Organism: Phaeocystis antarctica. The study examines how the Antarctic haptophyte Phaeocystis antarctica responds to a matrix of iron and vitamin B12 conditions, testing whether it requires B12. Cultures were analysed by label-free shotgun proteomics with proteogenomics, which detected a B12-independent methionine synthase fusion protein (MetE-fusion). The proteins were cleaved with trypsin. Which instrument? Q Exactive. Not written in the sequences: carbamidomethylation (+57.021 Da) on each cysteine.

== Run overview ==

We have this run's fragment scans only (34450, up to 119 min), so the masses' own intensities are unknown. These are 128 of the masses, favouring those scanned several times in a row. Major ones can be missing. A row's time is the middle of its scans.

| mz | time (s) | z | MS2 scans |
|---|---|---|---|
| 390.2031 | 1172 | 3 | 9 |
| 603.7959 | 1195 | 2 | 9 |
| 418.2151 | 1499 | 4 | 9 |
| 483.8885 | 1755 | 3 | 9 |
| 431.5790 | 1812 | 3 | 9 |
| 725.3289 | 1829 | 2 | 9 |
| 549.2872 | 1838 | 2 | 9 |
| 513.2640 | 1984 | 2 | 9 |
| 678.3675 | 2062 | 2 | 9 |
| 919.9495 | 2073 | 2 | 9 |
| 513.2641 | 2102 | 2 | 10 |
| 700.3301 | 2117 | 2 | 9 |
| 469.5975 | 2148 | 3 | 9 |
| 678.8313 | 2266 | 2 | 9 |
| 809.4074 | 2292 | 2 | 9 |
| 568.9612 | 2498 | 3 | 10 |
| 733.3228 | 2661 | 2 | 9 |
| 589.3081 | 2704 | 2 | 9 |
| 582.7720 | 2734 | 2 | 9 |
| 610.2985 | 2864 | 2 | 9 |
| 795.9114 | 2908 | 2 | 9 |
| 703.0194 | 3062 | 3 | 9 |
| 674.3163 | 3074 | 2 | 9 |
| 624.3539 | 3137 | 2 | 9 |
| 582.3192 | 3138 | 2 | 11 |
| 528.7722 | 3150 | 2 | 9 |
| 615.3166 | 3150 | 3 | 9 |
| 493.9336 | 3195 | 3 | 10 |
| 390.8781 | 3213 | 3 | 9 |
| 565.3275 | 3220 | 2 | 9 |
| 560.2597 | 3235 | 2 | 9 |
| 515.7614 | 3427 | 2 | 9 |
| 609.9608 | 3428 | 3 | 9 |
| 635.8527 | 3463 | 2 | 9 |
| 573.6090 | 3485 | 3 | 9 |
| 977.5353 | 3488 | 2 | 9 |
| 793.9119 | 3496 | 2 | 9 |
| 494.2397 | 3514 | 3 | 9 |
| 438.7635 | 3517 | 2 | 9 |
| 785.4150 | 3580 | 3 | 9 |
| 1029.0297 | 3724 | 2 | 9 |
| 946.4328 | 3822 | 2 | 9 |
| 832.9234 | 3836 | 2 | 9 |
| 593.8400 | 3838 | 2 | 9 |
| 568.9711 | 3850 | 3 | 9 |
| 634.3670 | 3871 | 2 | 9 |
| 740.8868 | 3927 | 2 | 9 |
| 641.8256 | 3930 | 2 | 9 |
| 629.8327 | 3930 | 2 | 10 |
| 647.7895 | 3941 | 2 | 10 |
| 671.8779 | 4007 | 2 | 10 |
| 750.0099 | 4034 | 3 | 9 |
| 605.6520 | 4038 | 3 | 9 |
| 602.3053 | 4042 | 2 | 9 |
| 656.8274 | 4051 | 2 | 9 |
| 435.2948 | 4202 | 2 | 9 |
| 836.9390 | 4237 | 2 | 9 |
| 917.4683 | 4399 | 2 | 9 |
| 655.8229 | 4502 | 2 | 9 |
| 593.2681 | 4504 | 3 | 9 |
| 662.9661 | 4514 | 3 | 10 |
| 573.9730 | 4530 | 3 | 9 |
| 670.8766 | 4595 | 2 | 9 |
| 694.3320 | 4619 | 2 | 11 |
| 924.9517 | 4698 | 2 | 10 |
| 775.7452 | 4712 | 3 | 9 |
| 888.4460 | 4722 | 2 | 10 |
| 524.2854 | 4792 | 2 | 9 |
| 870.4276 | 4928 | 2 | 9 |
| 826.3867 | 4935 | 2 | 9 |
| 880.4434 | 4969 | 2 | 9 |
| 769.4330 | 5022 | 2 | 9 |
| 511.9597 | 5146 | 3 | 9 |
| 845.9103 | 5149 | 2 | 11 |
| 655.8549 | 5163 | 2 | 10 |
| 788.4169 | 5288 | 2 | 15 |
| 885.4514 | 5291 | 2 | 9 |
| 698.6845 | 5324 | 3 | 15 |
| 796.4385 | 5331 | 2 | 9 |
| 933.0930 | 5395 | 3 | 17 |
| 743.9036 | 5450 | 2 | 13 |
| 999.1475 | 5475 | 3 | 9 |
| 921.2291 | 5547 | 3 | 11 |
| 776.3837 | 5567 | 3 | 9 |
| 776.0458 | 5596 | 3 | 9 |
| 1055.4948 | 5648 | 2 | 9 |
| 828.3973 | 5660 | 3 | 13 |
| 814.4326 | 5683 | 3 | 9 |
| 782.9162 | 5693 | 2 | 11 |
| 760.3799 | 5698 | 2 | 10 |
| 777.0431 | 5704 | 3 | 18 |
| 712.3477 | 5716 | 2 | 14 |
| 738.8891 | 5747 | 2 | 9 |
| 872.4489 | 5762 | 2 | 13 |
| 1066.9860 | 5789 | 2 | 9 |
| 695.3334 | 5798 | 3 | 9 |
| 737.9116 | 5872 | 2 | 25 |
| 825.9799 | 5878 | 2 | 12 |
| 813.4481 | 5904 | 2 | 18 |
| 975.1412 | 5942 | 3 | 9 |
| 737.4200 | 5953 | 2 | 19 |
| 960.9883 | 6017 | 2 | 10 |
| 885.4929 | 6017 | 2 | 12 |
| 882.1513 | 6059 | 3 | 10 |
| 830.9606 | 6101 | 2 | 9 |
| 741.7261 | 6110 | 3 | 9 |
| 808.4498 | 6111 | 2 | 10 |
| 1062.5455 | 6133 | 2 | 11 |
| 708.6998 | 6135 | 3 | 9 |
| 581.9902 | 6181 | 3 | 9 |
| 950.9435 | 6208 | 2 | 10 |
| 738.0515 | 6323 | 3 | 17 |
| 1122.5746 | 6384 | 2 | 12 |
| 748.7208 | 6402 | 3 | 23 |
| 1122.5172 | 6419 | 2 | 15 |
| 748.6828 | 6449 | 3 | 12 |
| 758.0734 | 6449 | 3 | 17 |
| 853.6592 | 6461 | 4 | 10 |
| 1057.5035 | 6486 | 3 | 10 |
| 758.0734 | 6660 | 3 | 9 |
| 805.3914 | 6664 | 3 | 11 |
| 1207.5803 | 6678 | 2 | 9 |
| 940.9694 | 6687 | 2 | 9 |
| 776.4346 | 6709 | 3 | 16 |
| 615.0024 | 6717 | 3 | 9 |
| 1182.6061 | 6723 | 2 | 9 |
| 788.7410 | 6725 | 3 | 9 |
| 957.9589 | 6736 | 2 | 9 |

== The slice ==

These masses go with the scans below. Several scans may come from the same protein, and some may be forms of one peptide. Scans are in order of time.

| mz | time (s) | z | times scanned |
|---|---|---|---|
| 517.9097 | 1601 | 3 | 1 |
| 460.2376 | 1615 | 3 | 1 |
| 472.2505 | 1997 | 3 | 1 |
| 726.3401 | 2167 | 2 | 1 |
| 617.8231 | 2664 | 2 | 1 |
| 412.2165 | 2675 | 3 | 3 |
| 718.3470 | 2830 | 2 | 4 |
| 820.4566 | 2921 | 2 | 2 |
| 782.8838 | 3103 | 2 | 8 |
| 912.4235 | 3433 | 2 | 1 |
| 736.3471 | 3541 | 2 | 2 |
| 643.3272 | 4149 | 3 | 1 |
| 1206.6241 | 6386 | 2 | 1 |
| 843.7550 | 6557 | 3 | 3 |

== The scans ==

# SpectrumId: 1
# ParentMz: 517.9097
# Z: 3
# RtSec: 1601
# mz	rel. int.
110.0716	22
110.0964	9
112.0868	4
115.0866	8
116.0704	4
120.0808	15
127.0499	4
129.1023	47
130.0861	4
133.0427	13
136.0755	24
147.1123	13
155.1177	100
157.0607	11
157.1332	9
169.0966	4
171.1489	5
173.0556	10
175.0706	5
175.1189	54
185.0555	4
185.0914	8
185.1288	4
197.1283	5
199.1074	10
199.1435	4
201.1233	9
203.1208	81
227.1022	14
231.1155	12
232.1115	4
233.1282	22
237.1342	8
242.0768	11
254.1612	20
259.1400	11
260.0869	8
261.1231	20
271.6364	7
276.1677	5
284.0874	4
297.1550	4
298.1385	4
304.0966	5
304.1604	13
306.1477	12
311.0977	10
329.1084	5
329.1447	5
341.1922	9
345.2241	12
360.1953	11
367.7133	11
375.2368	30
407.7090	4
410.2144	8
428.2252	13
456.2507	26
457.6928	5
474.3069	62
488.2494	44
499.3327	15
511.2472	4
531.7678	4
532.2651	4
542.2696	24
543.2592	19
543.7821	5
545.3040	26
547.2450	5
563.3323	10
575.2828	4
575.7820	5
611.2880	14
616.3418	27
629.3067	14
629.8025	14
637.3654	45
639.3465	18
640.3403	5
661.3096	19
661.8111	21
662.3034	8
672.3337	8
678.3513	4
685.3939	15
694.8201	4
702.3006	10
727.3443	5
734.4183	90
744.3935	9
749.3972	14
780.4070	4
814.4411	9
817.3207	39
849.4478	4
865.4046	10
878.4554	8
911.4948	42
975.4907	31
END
Top hit: VMGDSSPEADKLM(ox)R
Match confidence: 0.99
Could also be: none close
Peak assignments: imm. R-NH3 (112.0868), y1 (175.1189), a2 (203.1208), b2 (231.1155), y8-CH4SO 2+ (456.2507), y8 2+ (488.2494), y4-CH4SO (499.3327), y9 2+ (531.7678), y9 2+ 13C (532.2651), y4 (563.3323), y10 2+ (575.2828), y10 2+ 13C (575.7820), y12-CH4SO 2+ (629.3067), y12-CH4SO 2+ 13C (629.8025), y12 2+ (661.3096), y12 2+ 13C (661.8111), y5 (678.3513), y6-CH4SO (685.3939), y6 (749.3972), y7-CH4SO (814.4411), y8-CH4SO (911.4948), y8 (975.4907)

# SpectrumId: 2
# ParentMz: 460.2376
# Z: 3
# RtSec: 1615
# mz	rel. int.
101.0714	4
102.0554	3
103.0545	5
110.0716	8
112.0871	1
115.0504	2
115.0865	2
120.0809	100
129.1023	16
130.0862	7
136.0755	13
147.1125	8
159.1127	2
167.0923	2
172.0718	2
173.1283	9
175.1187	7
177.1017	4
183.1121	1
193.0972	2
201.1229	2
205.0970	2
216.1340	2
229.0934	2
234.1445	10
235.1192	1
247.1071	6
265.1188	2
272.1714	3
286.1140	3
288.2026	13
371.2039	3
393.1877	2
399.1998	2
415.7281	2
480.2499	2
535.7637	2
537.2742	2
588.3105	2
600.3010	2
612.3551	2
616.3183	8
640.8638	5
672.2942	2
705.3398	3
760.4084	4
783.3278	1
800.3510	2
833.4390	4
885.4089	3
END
Top hit: FGGGNIKDENISK
Match confidence: 0.99
Could also be: none close
Peak assignments: imm. E (102.0554), int. GG (115.0504), imm. F (120.0809), y1-H2O (129.1023), y1-NH3 (130.0862), y1 (147.1125), int. GN (172.0718), int. IS-CO (173.1283), a2 (177.1017), int. IS-H2O (183.1121), int. IS (201.1229), b2 (205.0970), y2-H2O (216.1340), int. GGN (229.0934), y2 (234.1445), int. GGGN (286.1140), y12 2+ (616.3183), y6 (705.3398), y7 (833.4390)

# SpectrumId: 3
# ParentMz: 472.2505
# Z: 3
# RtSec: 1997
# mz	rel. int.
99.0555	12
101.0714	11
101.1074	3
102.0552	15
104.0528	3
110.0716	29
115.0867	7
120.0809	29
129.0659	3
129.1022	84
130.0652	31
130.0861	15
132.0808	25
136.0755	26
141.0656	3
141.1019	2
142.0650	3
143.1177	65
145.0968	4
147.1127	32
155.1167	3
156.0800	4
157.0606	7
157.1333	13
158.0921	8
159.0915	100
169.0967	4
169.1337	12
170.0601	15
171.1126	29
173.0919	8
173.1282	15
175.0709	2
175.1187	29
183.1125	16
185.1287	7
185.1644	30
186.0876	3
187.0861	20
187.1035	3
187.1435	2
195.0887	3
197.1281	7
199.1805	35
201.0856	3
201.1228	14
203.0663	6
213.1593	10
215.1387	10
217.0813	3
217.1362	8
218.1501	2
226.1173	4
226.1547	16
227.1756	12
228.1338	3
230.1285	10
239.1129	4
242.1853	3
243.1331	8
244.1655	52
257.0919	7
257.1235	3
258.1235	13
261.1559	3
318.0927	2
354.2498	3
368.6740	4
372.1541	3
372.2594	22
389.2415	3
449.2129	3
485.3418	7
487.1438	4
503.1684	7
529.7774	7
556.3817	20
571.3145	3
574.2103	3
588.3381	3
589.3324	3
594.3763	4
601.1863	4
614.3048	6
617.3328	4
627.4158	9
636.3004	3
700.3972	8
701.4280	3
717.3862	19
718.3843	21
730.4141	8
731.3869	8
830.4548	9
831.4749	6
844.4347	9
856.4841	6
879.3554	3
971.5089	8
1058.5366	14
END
Top hit: VAWSDDNAAIKPK
Match confidence: 0.99
Could also be: none close
Peak assignments: imm. K (101.1074), y1-H2O (129.1022), y1-NH3 (130.0861), a2 (143.1177), y1 (147.1127), imm. W (159.0915), b2 (171.1126), y2-H2O (226.1547), y2 (244.1655), int. NAA (257.1235), int. SDD (318.0927), y3-H2O (354.2498), y3 (372.2594), y4 (485.3418), y10 2+ (529.7774), y5 (556.3817), y11-NH3 2+ (614.3048), y6 (627.4158), y8 (856.4841), y9 (971.5089), y10 (1058.5366)

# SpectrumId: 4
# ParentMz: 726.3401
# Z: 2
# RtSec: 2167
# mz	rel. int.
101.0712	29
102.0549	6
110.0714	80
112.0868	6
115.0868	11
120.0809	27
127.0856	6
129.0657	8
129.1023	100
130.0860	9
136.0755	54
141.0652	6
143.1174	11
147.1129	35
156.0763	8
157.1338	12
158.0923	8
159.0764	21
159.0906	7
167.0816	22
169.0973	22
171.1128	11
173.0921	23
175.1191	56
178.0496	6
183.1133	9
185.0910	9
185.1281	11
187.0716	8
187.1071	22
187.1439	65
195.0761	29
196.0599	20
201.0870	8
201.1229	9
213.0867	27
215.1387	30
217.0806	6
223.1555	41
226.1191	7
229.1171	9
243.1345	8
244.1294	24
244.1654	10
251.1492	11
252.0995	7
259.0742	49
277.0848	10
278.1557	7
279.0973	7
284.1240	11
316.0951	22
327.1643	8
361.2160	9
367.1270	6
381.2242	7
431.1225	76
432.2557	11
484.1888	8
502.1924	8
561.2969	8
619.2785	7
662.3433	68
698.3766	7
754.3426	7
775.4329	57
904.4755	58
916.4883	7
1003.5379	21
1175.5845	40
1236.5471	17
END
Top hit: EM(ox)GDVEITEASVR
Match confidence: 0.99
Could also be: none close
Peak assignments: a1 (102.0549), imm. R-NH3 (112.0868), y1-NH3 (158.0923), y1 (175.1191), b2-CH4SO (213.0867), b2-H2O (259.0742), b2 (277.0848), b3-H2O (316.0951), y3 (361.2160), b4-H2O (431.1225), y4 (432.2557), y5 (561.2969), y6 (662.3433), y7 (775.4329), y8 (904.4755), y9 (1003.5379), y11 (1175.5845)

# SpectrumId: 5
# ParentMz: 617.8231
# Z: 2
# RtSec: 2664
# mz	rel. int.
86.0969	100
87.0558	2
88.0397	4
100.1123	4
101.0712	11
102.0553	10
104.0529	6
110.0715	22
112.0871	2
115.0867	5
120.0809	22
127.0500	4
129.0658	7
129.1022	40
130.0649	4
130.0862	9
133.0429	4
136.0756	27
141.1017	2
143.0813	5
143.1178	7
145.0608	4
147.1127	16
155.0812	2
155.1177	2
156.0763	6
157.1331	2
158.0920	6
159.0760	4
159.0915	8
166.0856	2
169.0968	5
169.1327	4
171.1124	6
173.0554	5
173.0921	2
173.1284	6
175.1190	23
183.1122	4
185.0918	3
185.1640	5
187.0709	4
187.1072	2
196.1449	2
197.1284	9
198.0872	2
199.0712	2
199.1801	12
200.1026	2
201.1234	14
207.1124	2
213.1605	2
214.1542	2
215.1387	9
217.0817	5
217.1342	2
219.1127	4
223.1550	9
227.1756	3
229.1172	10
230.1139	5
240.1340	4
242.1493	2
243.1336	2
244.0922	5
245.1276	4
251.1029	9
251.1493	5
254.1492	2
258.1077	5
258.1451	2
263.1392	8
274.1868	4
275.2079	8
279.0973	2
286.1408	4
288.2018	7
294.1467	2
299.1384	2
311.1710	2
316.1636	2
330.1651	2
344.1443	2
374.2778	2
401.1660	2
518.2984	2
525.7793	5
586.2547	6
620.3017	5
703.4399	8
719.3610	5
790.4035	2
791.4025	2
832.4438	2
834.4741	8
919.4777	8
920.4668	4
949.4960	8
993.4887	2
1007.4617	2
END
Top hit: GDLDMSEIVKK
Match confidence: 0.99
Could also be: none close
Peak assignments: imm. L/I (86.0969), imm. D (88.0397), imm. E (102.0553), imm. M (104.0529), y1-H2O (129.1022), y1-NH3 (130.0862), a2 (145.0608), y1 (147.1127), b2 (173.0554), a3 (258.1451), y2 (275.2079), b3 (286.1408), int. SEI (330.1651), int. DLD (344.1443), y3 (374.2778), b4 (401.1660), y6 (703.4399), y7 (834.4741), y8 (949.4960)

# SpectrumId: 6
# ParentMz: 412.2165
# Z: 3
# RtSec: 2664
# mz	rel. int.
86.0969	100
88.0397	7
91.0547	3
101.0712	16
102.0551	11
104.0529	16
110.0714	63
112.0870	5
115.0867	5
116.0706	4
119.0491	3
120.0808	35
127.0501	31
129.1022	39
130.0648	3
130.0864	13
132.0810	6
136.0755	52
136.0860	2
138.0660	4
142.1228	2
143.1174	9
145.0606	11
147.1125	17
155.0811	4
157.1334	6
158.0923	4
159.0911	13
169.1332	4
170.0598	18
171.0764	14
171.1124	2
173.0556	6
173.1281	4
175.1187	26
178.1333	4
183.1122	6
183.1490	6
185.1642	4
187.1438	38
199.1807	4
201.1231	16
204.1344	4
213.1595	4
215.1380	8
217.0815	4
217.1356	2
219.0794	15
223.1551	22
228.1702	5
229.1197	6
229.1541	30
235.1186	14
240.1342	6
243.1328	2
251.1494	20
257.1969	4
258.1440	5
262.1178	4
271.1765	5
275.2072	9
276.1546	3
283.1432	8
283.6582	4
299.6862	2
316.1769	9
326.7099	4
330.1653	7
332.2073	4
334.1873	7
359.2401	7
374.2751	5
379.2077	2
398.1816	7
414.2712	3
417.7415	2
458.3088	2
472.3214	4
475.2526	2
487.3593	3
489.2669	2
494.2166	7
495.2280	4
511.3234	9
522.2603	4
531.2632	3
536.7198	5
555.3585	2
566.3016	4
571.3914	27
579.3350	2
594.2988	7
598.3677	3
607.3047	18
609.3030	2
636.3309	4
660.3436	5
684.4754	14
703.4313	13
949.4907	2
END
The same neutral mass as scan 5, in a different charge state and at about the same time. The peaks in common include scan 5's b2, y1, y2, y3, y6 and y8.
Top hit: GDLDMSEIVKK
Match confidence: 0.99
Could also be: none close
Peak assignments: imm. L/I (86.0969), imm. D (88.0397), imm. E (102.0551), imm. M (104.0529), y1-H2O (129.1022), y1-NH3 (130.0864), a2 (145.0606), y1 (147.1125), b2 (173.0556), y2-H2O (257.1969), a3 (258.1440), y2 (275.2072), y3 (374.2751), y7 2+ (417.7415), y8 2+ (475.2526), y4 (487.3593), y6 (703.4313), y8 (949.4907)

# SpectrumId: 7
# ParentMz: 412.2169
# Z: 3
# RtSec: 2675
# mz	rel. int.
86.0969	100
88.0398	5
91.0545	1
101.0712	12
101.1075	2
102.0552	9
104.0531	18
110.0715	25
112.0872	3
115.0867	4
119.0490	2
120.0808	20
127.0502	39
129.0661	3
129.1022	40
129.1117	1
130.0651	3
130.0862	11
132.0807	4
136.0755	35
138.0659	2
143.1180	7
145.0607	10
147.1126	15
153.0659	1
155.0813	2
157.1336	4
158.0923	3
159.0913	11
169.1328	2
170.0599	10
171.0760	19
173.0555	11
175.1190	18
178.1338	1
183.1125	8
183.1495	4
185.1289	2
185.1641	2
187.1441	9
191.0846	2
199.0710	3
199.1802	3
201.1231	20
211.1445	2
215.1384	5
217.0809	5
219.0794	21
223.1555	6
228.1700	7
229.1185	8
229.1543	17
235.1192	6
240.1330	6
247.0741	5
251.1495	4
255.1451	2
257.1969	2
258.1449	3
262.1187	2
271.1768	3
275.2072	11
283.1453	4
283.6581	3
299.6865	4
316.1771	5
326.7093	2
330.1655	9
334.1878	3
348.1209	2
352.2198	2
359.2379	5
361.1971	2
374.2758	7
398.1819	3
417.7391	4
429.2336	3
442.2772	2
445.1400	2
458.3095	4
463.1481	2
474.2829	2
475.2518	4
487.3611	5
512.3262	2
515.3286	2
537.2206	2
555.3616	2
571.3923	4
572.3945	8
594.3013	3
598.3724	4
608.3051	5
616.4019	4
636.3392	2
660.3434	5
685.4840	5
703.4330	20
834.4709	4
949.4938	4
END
The same precursor as scan 6 and at about the same time. The peaks in common include that scan's y1, y2, y3, y4, y6, y7 2+, y8 and y8 2+.
Top hit: GDLDMSEIVKK
Match confidence: 0.99
Could also be: none close
Peak assignments: imm. L/I (86.0969), imm. D (88.0398), imm. K (101.1075), imm. E (102.0552), imm. M (104.0531), y1-H2O (129.1022), y1-NH3 (130.0862), a2 (145.0607), y1 (147.1126), b2 (173.0555), y2-H2O (257.1969), a3 (258.1449), y2 (275.2072), int. SEI (330.1655), int. MSE (348.1209), y6 2+ (352.2198), y3 (374.2758), y7 2+ (417.7391), int. SEIV (429.2336), int. DMSE (463.1481), y8 2+ (475.2518), y4 (487.3611), y5 (616.4019), y6 (703.4330), y7 (834.4709), y8 (949.4938)

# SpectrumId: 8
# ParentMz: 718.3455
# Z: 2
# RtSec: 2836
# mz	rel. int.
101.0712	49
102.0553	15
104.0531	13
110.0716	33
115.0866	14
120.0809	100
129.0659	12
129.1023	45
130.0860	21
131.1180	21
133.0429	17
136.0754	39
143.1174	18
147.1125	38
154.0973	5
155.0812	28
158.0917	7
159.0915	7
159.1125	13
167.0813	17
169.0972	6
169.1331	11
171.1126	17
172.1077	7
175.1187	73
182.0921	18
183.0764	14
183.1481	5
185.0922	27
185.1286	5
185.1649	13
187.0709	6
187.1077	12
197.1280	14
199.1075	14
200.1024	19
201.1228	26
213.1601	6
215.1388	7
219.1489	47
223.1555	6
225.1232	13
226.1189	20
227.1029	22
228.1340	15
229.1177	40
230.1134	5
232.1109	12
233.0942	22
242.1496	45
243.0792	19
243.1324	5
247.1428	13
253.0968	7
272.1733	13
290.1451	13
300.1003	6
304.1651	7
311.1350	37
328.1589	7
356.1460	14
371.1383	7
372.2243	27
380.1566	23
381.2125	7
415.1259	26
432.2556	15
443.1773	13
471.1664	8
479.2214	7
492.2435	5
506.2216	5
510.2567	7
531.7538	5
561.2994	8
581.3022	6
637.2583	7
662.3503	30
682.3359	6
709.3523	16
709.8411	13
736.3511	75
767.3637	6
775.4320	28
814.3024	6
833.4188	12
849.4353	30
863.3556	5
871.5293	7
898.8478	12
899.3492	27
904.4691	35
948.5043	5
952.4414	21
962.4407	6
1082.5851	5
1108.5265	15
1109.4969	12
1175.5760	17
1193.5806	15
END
Relative to scan 4, the neutral mass is about 15.99 Da lighter. Recurring here: scan 4's y1, y4, y5, y6, y7, y8 and y11.
Top hit: EMGDVEITEASVR
Match confidence: 0.90
Could also be: none close
Peak assignments: a1 (102.0553), imm. M (104.0531), y1-NH3 (158.0917), y1 (175.1187), a2 (233.0942), b2-H2O (243.0792), b3-H2O (300.1003), b4-H2O (415.1259), y4 (432.2556), y5 (561.2994), y6 (662.3503), y7 (775.4320), y8 (904.4691), y11 (1175.5760)

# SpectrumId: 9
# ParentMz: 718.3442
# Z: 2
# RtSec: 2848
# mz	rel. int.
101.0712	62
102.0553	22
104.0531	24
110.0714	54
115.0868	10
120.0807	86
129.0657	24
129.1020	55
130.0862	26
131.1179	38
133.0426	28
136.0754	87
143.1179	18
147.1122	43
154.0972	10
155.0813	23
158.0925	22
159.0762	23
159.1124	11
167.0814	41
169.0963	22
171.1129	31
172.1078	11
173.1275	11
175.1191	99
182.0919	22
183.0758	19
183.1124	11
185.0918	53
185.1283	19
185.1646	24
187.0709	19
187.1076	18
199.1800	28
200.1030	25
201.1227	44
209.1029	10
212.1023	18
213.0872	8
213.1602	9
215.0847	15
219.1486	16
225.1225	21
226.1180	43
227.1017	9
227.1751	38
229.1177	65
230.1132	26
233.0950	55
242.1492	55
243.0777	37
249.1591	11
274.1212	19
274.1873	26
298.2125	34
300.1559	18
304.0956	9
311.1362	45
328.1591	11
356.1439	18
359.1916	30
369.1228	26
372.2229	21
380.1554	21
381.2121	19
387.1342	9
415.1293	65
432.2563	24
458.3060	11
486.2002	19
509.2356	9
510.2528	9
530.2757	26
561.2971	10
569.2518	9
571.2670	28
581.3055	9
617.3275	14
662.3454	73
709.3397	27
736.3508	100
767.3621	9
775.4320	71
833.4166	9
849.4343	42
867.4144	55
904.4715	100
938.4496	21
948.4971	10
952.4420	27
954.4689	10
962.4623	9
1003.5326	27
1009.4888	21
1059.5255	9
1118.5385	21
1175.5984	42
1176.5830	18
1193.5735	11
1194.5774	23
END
The same precursor as scan 8 and at about the same time. The peaks in common include that scan's y1, y4, y5, y6, y7, y8 and y11.
Top hit: EMGDVEITEASVR
Match confidence: 0.99
Could also be: none close
Peak assignments: a1 (102.0553), imm. M (104.0531), y1-NH3 (158.0925), y1 (175.1191), a2 (233.0950), b2-H2O (243.0777), y2 (274.1873), int. MGD (304.0956), b4-H2O (415.1293), y4 (432.2563), y5 (561.2971), y6 (662.3454), precursor-H2O 2+ (709.3397), y7 (775.4320), y8 (904.4715), y9 (1003.5326), y11 (1175.5984)

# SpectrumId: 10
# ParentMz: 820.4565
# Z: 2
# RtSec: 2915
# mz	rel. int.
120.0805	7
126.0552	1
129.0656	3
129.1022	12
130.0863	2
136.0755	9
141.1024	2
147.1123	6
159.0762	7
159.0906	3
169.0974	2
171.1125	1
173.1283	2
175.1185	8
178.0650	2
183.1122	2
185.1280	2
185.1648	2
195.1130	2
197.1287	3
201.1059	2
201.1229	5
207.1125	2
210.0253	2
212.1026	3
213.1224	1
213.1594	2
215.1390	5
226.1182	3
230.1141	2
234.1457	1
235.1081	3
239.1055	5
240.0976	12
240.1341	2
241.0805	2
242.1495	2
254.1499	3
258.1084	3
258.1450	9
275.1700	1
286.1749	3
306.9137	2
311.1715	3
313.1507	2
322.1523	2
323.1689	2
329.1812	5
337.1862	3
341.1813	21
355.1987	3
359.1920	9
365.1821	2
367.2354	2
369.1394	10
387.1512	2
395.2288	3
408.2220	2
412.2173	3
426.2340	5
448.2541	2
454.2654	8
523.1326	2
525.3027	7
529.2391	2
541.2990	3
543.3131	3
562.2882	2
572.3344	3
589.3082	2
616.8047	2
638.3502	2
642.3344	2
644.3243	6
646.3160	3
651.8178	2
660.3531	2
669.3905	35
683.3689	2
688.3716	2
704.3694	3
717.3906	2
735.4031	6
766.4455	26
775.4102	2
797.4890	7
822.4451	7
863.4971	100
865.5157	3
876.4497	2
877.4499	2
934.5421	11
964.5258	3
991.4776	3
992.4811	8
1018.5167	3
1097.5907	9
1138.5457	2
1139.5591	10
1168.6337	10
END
Top hit: SAVTIAYAPPPPTVQK
Match confidence: 0.99
Could also be: none close
Peak assignments: y1-H2O (129.1022), y1-NH3 (130.0863), imm. Y (136.0755), int. AP-CO (141.1024), y1 (147.1123), b2 (159.0762), int. AP (169.0974), int. AV (171.1125), int. VT-CO (173.1283), int. VT-H2O (183.1122), int. IA (185.1280), int. PP (195.1130), int. TI-H2O (197.1287), int. VT (201.1229), int. AY-CO (207.1125), int. TI (215.1390), int. AY (235.1081), b3-H2O (240.1341), b3 (258.1450), y2 (275.1700), int. TIA (286.1749), int. TVQ-H2O (311.1715), int. TVQ (329.1812), b4-H2O (341.1813), b4 (359.1920), int. PPTV (395.2288), int. PTVQ (426.2340), b5-H2O (454.2654), b6-H2O (525.3027), b6 (543.3131), y5 (572.3344), y6 (669.3905), y13-NH3 2+ (683.3689), b7-H2O (688.3716), y7 (766.4455), y8 (863.4971), y9 (934.5421), y10 (1097.5907), y11 (1168.6337)

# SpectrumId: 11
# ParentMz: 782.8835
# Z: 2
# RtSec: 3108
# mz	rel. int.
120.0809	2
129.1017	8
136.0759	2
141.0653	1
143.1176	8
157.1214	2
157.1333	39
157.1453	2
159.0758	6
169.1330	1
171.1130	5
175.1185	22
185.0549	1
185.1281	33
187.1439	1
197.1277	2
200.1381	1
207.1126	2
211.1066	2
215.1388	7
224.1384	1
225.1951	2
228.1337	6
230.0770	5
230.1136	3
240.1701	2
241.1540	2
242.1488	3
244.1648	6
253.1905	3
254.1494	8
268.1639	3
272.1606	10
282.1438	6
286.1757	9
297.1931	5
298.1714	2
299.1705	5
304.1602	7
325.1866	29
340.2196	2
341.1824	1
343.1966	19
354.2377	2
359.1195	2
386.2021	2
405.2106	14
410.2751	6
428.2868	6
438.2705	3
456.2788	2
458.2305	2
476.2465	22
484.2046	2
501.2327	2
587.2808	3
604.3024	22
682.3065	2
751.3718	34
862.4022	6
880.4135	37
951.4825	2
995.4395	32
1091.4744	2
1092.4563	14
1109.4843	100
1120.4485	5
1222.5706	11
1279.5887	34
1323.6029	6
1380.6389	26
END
Top hit: ALTGINDEFQATER
Match confidence: 0.99
Could also be: none close
Peak assignments: imm. F (120.0809), int. TG-H2O (141.0653), int. GI-CO (143.1176), a2 (157.1333), int. TG (159.0758), int. GI (171.1130), y1 (175.1185), b2 (185.1281), int. LT-CO (187.1439), int. LT-H2O (197.1277), int. IN-CO (200.1381), int. LT (215.1388), int. IN (228.1337), int. ND (230.0770), int. LTG-H2O (254.1494), b3-H2O (268.1639), int. LTG (272.1606), b3 (286.1757), y2 (304.1602), b4-H2O (325.1866), b4 (343.1966), int. NDE (359.1195), int. TGIN (386.2021), y3 (405.2106), a5 (428.2868), b5-H2O (438.2705), b5 (456.2788), y4-H2O (458.2305), y4 (476.2465), y5-NH3 (587.2808), y5 (604.3024), y12-NH3 2+ (682.3065), y6 (751.3718), y7-H2O (862.4022), y7 (880.4135), y8 (995.4395), y9-H2O (1091.4744), y9-NH3 (1092.4563), y9 (1109.4843), y10 (1222.5706), y11 (1279.5887), y12 (1380.6389)

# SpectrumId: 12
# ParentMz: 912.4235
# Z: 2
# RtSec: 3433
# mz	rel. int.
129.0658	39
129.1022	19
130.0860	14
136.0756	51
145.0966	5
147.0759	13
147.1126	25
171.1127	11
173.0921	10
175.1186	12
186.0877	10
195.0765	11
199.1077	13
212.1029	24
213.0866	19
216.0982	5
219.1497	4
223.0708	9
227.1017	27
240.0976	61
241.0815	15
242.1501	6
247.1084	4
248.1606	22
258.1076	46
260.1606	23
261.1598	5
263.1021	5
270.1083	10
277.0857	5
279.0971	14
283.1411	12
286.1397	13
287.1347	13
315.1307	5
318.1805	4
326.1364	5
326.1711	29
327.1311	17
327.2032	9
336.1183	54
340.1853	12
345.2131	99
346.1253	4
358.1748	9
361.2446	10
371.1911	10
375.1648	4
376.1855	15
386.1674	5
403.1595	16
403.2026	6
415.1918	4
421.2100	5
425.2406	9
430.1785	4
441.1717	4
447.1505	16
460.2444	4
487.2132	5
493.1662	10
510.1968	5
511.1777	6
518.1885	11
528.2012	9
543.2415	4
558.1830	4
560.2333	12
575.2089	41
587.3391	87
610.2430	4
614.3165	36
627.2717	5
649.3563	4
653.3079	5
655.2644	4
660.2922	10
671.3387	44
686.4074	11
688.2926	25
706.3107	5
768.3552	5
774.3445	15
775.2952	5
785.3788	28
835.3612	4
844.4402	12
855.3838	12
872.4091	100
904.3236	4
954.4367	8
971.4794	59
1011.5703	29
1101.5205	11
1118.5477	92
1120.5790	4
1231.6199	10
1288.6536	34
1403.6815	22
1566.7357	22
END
Top hit: EQYDGLFVSNGPGDPTK
Match confidence: 0.99
Could also be: none close
Peak assignments: y1-H2O (129.1022), y1-NH3 (130.0860), imm. Y (136.0756), y1 (147.1126), int. GL (171.1127), int. PT (199.1077), int. GPG (212.1029), int. DP (213.0866), b2-H2O (240.0976), b2-NH3 (241.0815), y2 (248.1606), b2 (258.1076), int. LF (261.1598), int. PGD (270.1083), int. YD (279.0971), int. DGL (286.1397), int. GLF (318.1805), int. GPGD (327.1311), y3-H2O (327.2032), int. YDG (336.1183), y3 (345.2131), b3-H2O (403.1595), y4 (460.2444), b4-H2O (518.1885), b5-H2O (575.2089), y6 (614.3165), y7 (671.3387), b6-H2O (688.2926), b6 (706.3107), y8-NH3 (768.3552), y8 (785.3788), b7-H2O (835.3612), y9-NH3 (855.3838), y9 (872.4091), y10 (971.4794), y11-NH3 (1101.5205), y11 (1118.5477), y12 (1231.6199), y13 (1288.6536), y14 (1403.6815), y15 (1566.7357)
Probable second peptide in the scan: TANAEANPNAM(ox)ETDEM(ox)PDLVPEITK (3+), giving b2 (173.0921), b3 (287.1347), b4 (358.1748), y3 (361.2446), b5 (487.2132), y5 (587.3391), y6 (686.4074), y9 (1011.5703)

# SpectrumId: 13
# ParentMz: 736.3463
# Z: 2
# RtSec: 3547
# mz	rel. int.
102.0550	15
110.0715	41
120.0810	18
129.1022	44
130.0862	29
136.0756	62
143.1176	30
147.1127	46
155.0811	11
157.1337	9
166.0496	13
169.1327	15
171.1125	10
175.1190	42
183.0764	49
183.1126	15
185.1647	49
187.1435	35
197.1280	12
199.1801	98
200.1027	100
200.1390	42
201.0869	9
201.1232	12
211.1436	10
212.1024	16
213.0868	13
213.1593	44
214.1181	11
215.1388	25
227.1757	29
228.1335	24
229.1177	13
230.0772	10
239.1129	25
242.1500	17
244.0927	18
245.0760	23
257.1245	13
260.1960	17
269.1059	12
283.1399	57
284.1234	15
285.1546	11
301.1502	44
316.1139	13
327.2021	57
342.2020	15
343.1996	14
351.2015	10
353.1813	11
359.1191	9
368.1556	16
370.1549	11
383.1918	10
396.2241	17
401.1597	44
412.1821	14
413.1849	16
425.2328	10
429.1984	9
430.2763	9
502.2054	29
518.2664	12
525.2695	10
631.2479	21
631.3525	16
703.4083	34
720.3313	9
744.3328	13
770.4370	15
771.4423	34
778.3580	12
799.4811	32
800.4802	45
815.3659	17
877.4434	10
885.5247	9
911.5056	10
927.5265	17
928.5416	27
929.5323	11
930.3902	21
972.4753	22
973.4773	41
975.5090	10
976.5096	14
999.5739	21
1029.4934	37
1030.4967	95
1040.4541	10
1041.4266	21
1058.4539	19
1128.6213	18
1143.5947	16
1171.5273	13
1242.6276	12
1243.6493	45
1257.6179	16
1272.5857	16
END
Top hit: AQTLQDAIETHMN
Match confidence: 0.99
Could also be: none close
Peak assignments: imm. E (102.0550), imm. H (110.0715), b2-NH3 (183.0764), b2 (200.1027), b3-H2O (283.1399), b3-NH3 (284.1234), b3 (301.1502), int. QTL (343.1996), int. ETH (368.1556), int. THM (370.1549), b4-H2O (396.2241), y3 (401.1597), int. DAIE (429.1984), y4 (502.2054), b5-NH3 (525.2695), y5 (631.2479), y6 (744.3328), y7 (815.3659), y8 (930.3902), y9-H2O (1040.4541), y9-NH3 (1041.4266), y9 (1058.4539), y10 (1171.5273), y11 (1272.5857)
Probable second peptide in the scan: LVNIGPEDLTAGNR (2+), giving y1 (175.1190), b2 (213.1593), b3 (327.2021), y5 (518.2664), y6 (631.3525), y9 (972.4753), y10 (1029.4934)

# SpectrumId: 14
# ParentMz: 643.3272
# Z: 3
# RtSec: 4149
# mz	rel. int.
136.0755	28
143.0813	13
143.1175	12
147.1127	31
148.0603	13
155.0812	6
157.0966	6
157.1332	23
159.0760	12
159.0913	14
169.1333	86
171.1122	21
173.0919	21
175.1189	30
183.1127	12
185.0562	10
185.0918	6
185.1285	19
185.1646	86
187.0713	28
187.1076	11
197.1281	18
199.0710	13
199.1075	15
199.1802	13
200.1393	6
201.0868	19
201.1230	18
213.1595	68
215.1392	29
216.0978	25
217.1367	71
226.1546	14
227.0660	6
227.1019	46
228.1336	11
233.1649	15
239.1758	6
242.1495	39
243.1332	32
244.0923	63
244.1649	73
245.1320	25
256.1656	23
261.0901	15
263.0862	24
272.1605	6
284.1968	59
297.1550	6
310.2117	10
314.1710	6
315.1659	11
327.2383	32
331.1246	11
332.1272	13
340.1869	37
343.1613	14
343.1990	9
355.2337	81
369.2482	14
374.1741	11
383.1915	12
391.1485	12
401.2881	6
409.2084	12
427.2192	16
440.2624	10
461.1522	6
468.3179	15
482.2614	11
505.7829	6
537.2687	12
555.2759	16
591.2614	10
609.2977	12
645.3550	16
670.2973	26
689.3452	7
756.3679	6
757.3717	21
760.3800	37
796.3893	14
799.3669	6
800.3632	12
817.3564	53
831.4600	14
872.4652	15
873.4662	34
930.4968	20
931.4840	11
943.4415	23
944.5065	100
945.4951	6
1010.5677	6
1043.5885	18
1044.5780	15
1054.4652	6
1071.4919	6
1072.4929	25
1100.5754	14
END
Top hit: IMEALSVLQM(ox)HSDNVPK
Match confidence: 0.90
Could also be: none close
Peak assignments: y1 (147.1127), a2 (217.1367), y2-H2O (226.1546), y2 (244.1649), b2 (245.1320), b3 (374.1741), y5-NH3 (555.2759), y7 (796.3893), y8 (943.4415), y9-NH3 (1054.4652), y9 (1071.4919)

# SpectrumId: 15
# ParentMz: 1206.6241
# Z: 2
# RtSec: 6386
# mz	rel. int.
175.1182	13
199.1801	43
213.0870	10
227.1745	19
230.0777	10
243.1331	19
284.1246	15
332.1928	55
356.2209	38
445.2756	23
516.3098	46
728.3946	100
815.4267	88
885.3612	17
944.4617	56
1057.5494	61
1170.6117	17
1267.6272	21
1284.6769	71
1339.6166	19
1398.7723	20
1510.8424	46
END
Top hit: LLEMDNGELLNLLESPDALNAK
Match confidence: 0.99
Could also be: none close
Peak assignments: a2 (199.1801), int. PD (213.0870), b2 (227.1745), int. DN (230.0777), int. LE (243.1331), int. PDA (284.1246), y3 (332.1928), b3 (356.2209), y4 (445.2756), y5 (516.3098), y7 (728.3946), y8 (815.4267), b8-NH3 (885.3612), y9 (944.4617), y10 (1057.5494), y12 (1284.6769), y14 (1510.8424)

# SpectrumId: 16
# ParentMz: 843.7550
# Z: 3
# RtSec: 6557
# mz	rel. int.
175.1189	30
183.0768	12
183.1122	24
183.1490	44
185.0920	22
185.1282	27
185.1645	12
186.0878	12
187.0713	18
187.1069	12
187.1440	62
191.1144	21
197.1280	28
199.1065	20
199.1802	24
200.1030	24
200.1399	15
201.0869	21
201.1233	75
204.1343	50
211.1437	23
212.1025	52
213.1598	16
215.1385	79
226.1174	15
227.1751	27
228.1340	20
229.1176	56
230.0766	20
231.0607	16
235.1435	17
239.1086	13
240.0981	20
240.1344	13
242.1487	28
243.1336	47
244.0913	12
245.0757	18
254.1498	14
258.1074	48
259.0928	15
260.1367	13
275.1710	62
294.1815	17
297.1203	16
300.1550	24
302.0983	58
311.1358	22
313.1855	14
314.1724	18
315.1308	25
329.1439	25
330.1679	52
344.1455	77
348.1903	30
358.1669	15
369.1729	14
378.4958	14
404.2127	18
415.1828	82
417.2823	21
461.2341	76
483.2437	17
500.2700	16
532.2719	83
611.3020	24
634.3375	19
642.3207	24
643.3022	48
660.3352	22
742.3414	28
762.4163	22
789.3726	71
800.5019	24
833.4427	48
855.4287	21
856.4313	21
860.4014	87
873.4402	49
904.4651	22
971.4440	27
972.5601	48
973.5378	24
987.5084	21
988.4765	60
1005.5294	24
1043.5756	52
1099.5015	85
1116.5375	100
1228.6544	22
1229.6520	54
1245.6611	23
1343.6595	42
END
Top hit: IDDALMTLLEANIQQAEQAGEAGK
Match confidence: 0.99
Could also be: none close
Peak assignments: int. EA-H2O (183.0768), int. AL (185.1282), int. AN (186.0878), int. DA (187.0713), y2-NH3 (187.1069), int. TL-CO (187.1440), int. TL-H2O (197.1280), int. LL-CO (199.1802), int. QA (200.1030), int. NI-CO (200.1399), int. EA (201.0869), a2 (201.1233), y2 (204.1343), int. TL (215.1385), int. LL (227.1751), int. NI (228.1340), b2 (229.1176), int. DD (231.0607), int. EQ-H2O (240.0981), int. IQ (242.1487), int. LE (243.1336), int. EQ (258.1074), y3 (275.1710), int. EAN-H2O (297.1203), int. DAL (300.1550), int. DDA (302.0983), int. QAE-H2O (311.1358), int. LEA (314.1724), int. EAN (315.1308), int. QAE (329.1439), b3 (344.1455), y4 (404.2127), b4 (415.1828), y5 (461.2341), y6 (532.2719), y7-H2O (642.3207), y7-NH3 (643.3022), y7 (660.3352), b7-H2O (742.3414), y8 (789.3726), b8-H2O (855.4287), b8-H2O 13C (856.4313), y9 (860.4014), b8 (873.4402), y10-NH3 (971.4440), y10 (988.4765), y11-NH3 (1099.5015), y11 (1116.5375), y13 (1343.6595)

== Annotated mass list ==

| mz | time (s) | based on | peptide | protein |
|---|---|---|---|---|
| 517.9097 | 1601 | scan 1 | VMGDSSPEADKLM(ox)R | Thioredoxin domain-containing protein (A0A7S0HKB6) |
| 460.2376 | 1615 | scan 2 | FGGGNIKDENISK | Peptidyl-prolyl cis-trans isomerase (A0A7S0HGE2) |
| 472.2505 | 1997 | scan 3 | VAWSDDNAAIKPK | ADF-H domain-containing protein (A0A7S0HIW0) |
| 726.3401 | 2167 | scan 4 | EM(ox)GDVEITEASVR | SEC63 domain-containing protein (A0A7S0ES92) |
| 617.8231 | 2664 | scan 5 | GDLDMSEIVKK | ADF-H domain-containing protein (A0A7S0HIW0) |
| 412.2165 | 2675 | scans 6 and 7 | GDLDMSEIVKK | ADF-H domain-containing protein (A0A7S0HIW0) |
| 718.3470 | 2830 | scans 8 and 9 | EMGDVEITEASVR | SEC63 domain-containing protein (A0A7S0ES92) |
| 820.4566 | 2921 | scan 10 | SAVTIAYAPPPPTVQK | carbamoyl-phosphate synthase (glutamine-hydrolyzing) (A0A7S0DZH7) |
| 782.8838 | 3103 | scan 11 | ALTGINDEFQATER | ADF-H domain-containing protein (A0A7S0HIW0) |
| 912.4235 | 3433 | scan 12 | EQYDGLFVSNGPGDPTK | carbamoyl-phosphate synthase (glutamine-hydrolyzing) (A0A7S0DZH7) |
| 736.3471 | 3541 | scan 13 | AQTLQDAIETHMN | Thioredoxin domain-containing protein (A0A7S0HKB6) |
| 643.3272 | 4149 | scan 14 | IMEALSVLQM(ox)HSDNVPK | Polyadenylate-binding protein (A0A7S0ETD6) |
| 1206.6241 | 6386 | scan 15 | LLEMDNGELLNLLESPDALNAK | Polyadenylate-binding protein (A0A7S0ETD6) |
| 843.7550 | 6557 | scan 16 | IDDALMTLLEANIQQAEQAGEAGK | Uncharacterized protein (A0A7S0E908) |

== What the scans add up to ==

- Scans 1 and 13: 2 peptides of Thioredoxin domain-containing protein (PANT1444_LOCUS9304, A0A7S0HKB6). These scans cover residues 97-110 and 137-149 of its 149 residues.
- Scans 3, 5, 6, 7 and 11: 3 peptides of ADF-H domain-containing protein (PANT1444_LOCUS8594, A0A7S0HIW0). These scans cover residues 85-97 and 110-134 of its 137 residues.
- Scans 10 and 12: 2 peptides of carbamoyl-phosphate synthase (glutamine-hydrolyzing) (PANT1444_LOCUS1855, A0A7S0DZH7). These scans cover residues 28-44 and 182-197 of its 203 residues.
- Scans 14 and 15: 2 peptides of Polyadenylate-binding protein (PANT1444_LOCUS11531, A0A7S0ETD6). These scans cover residues 525-563 of its 572 residues.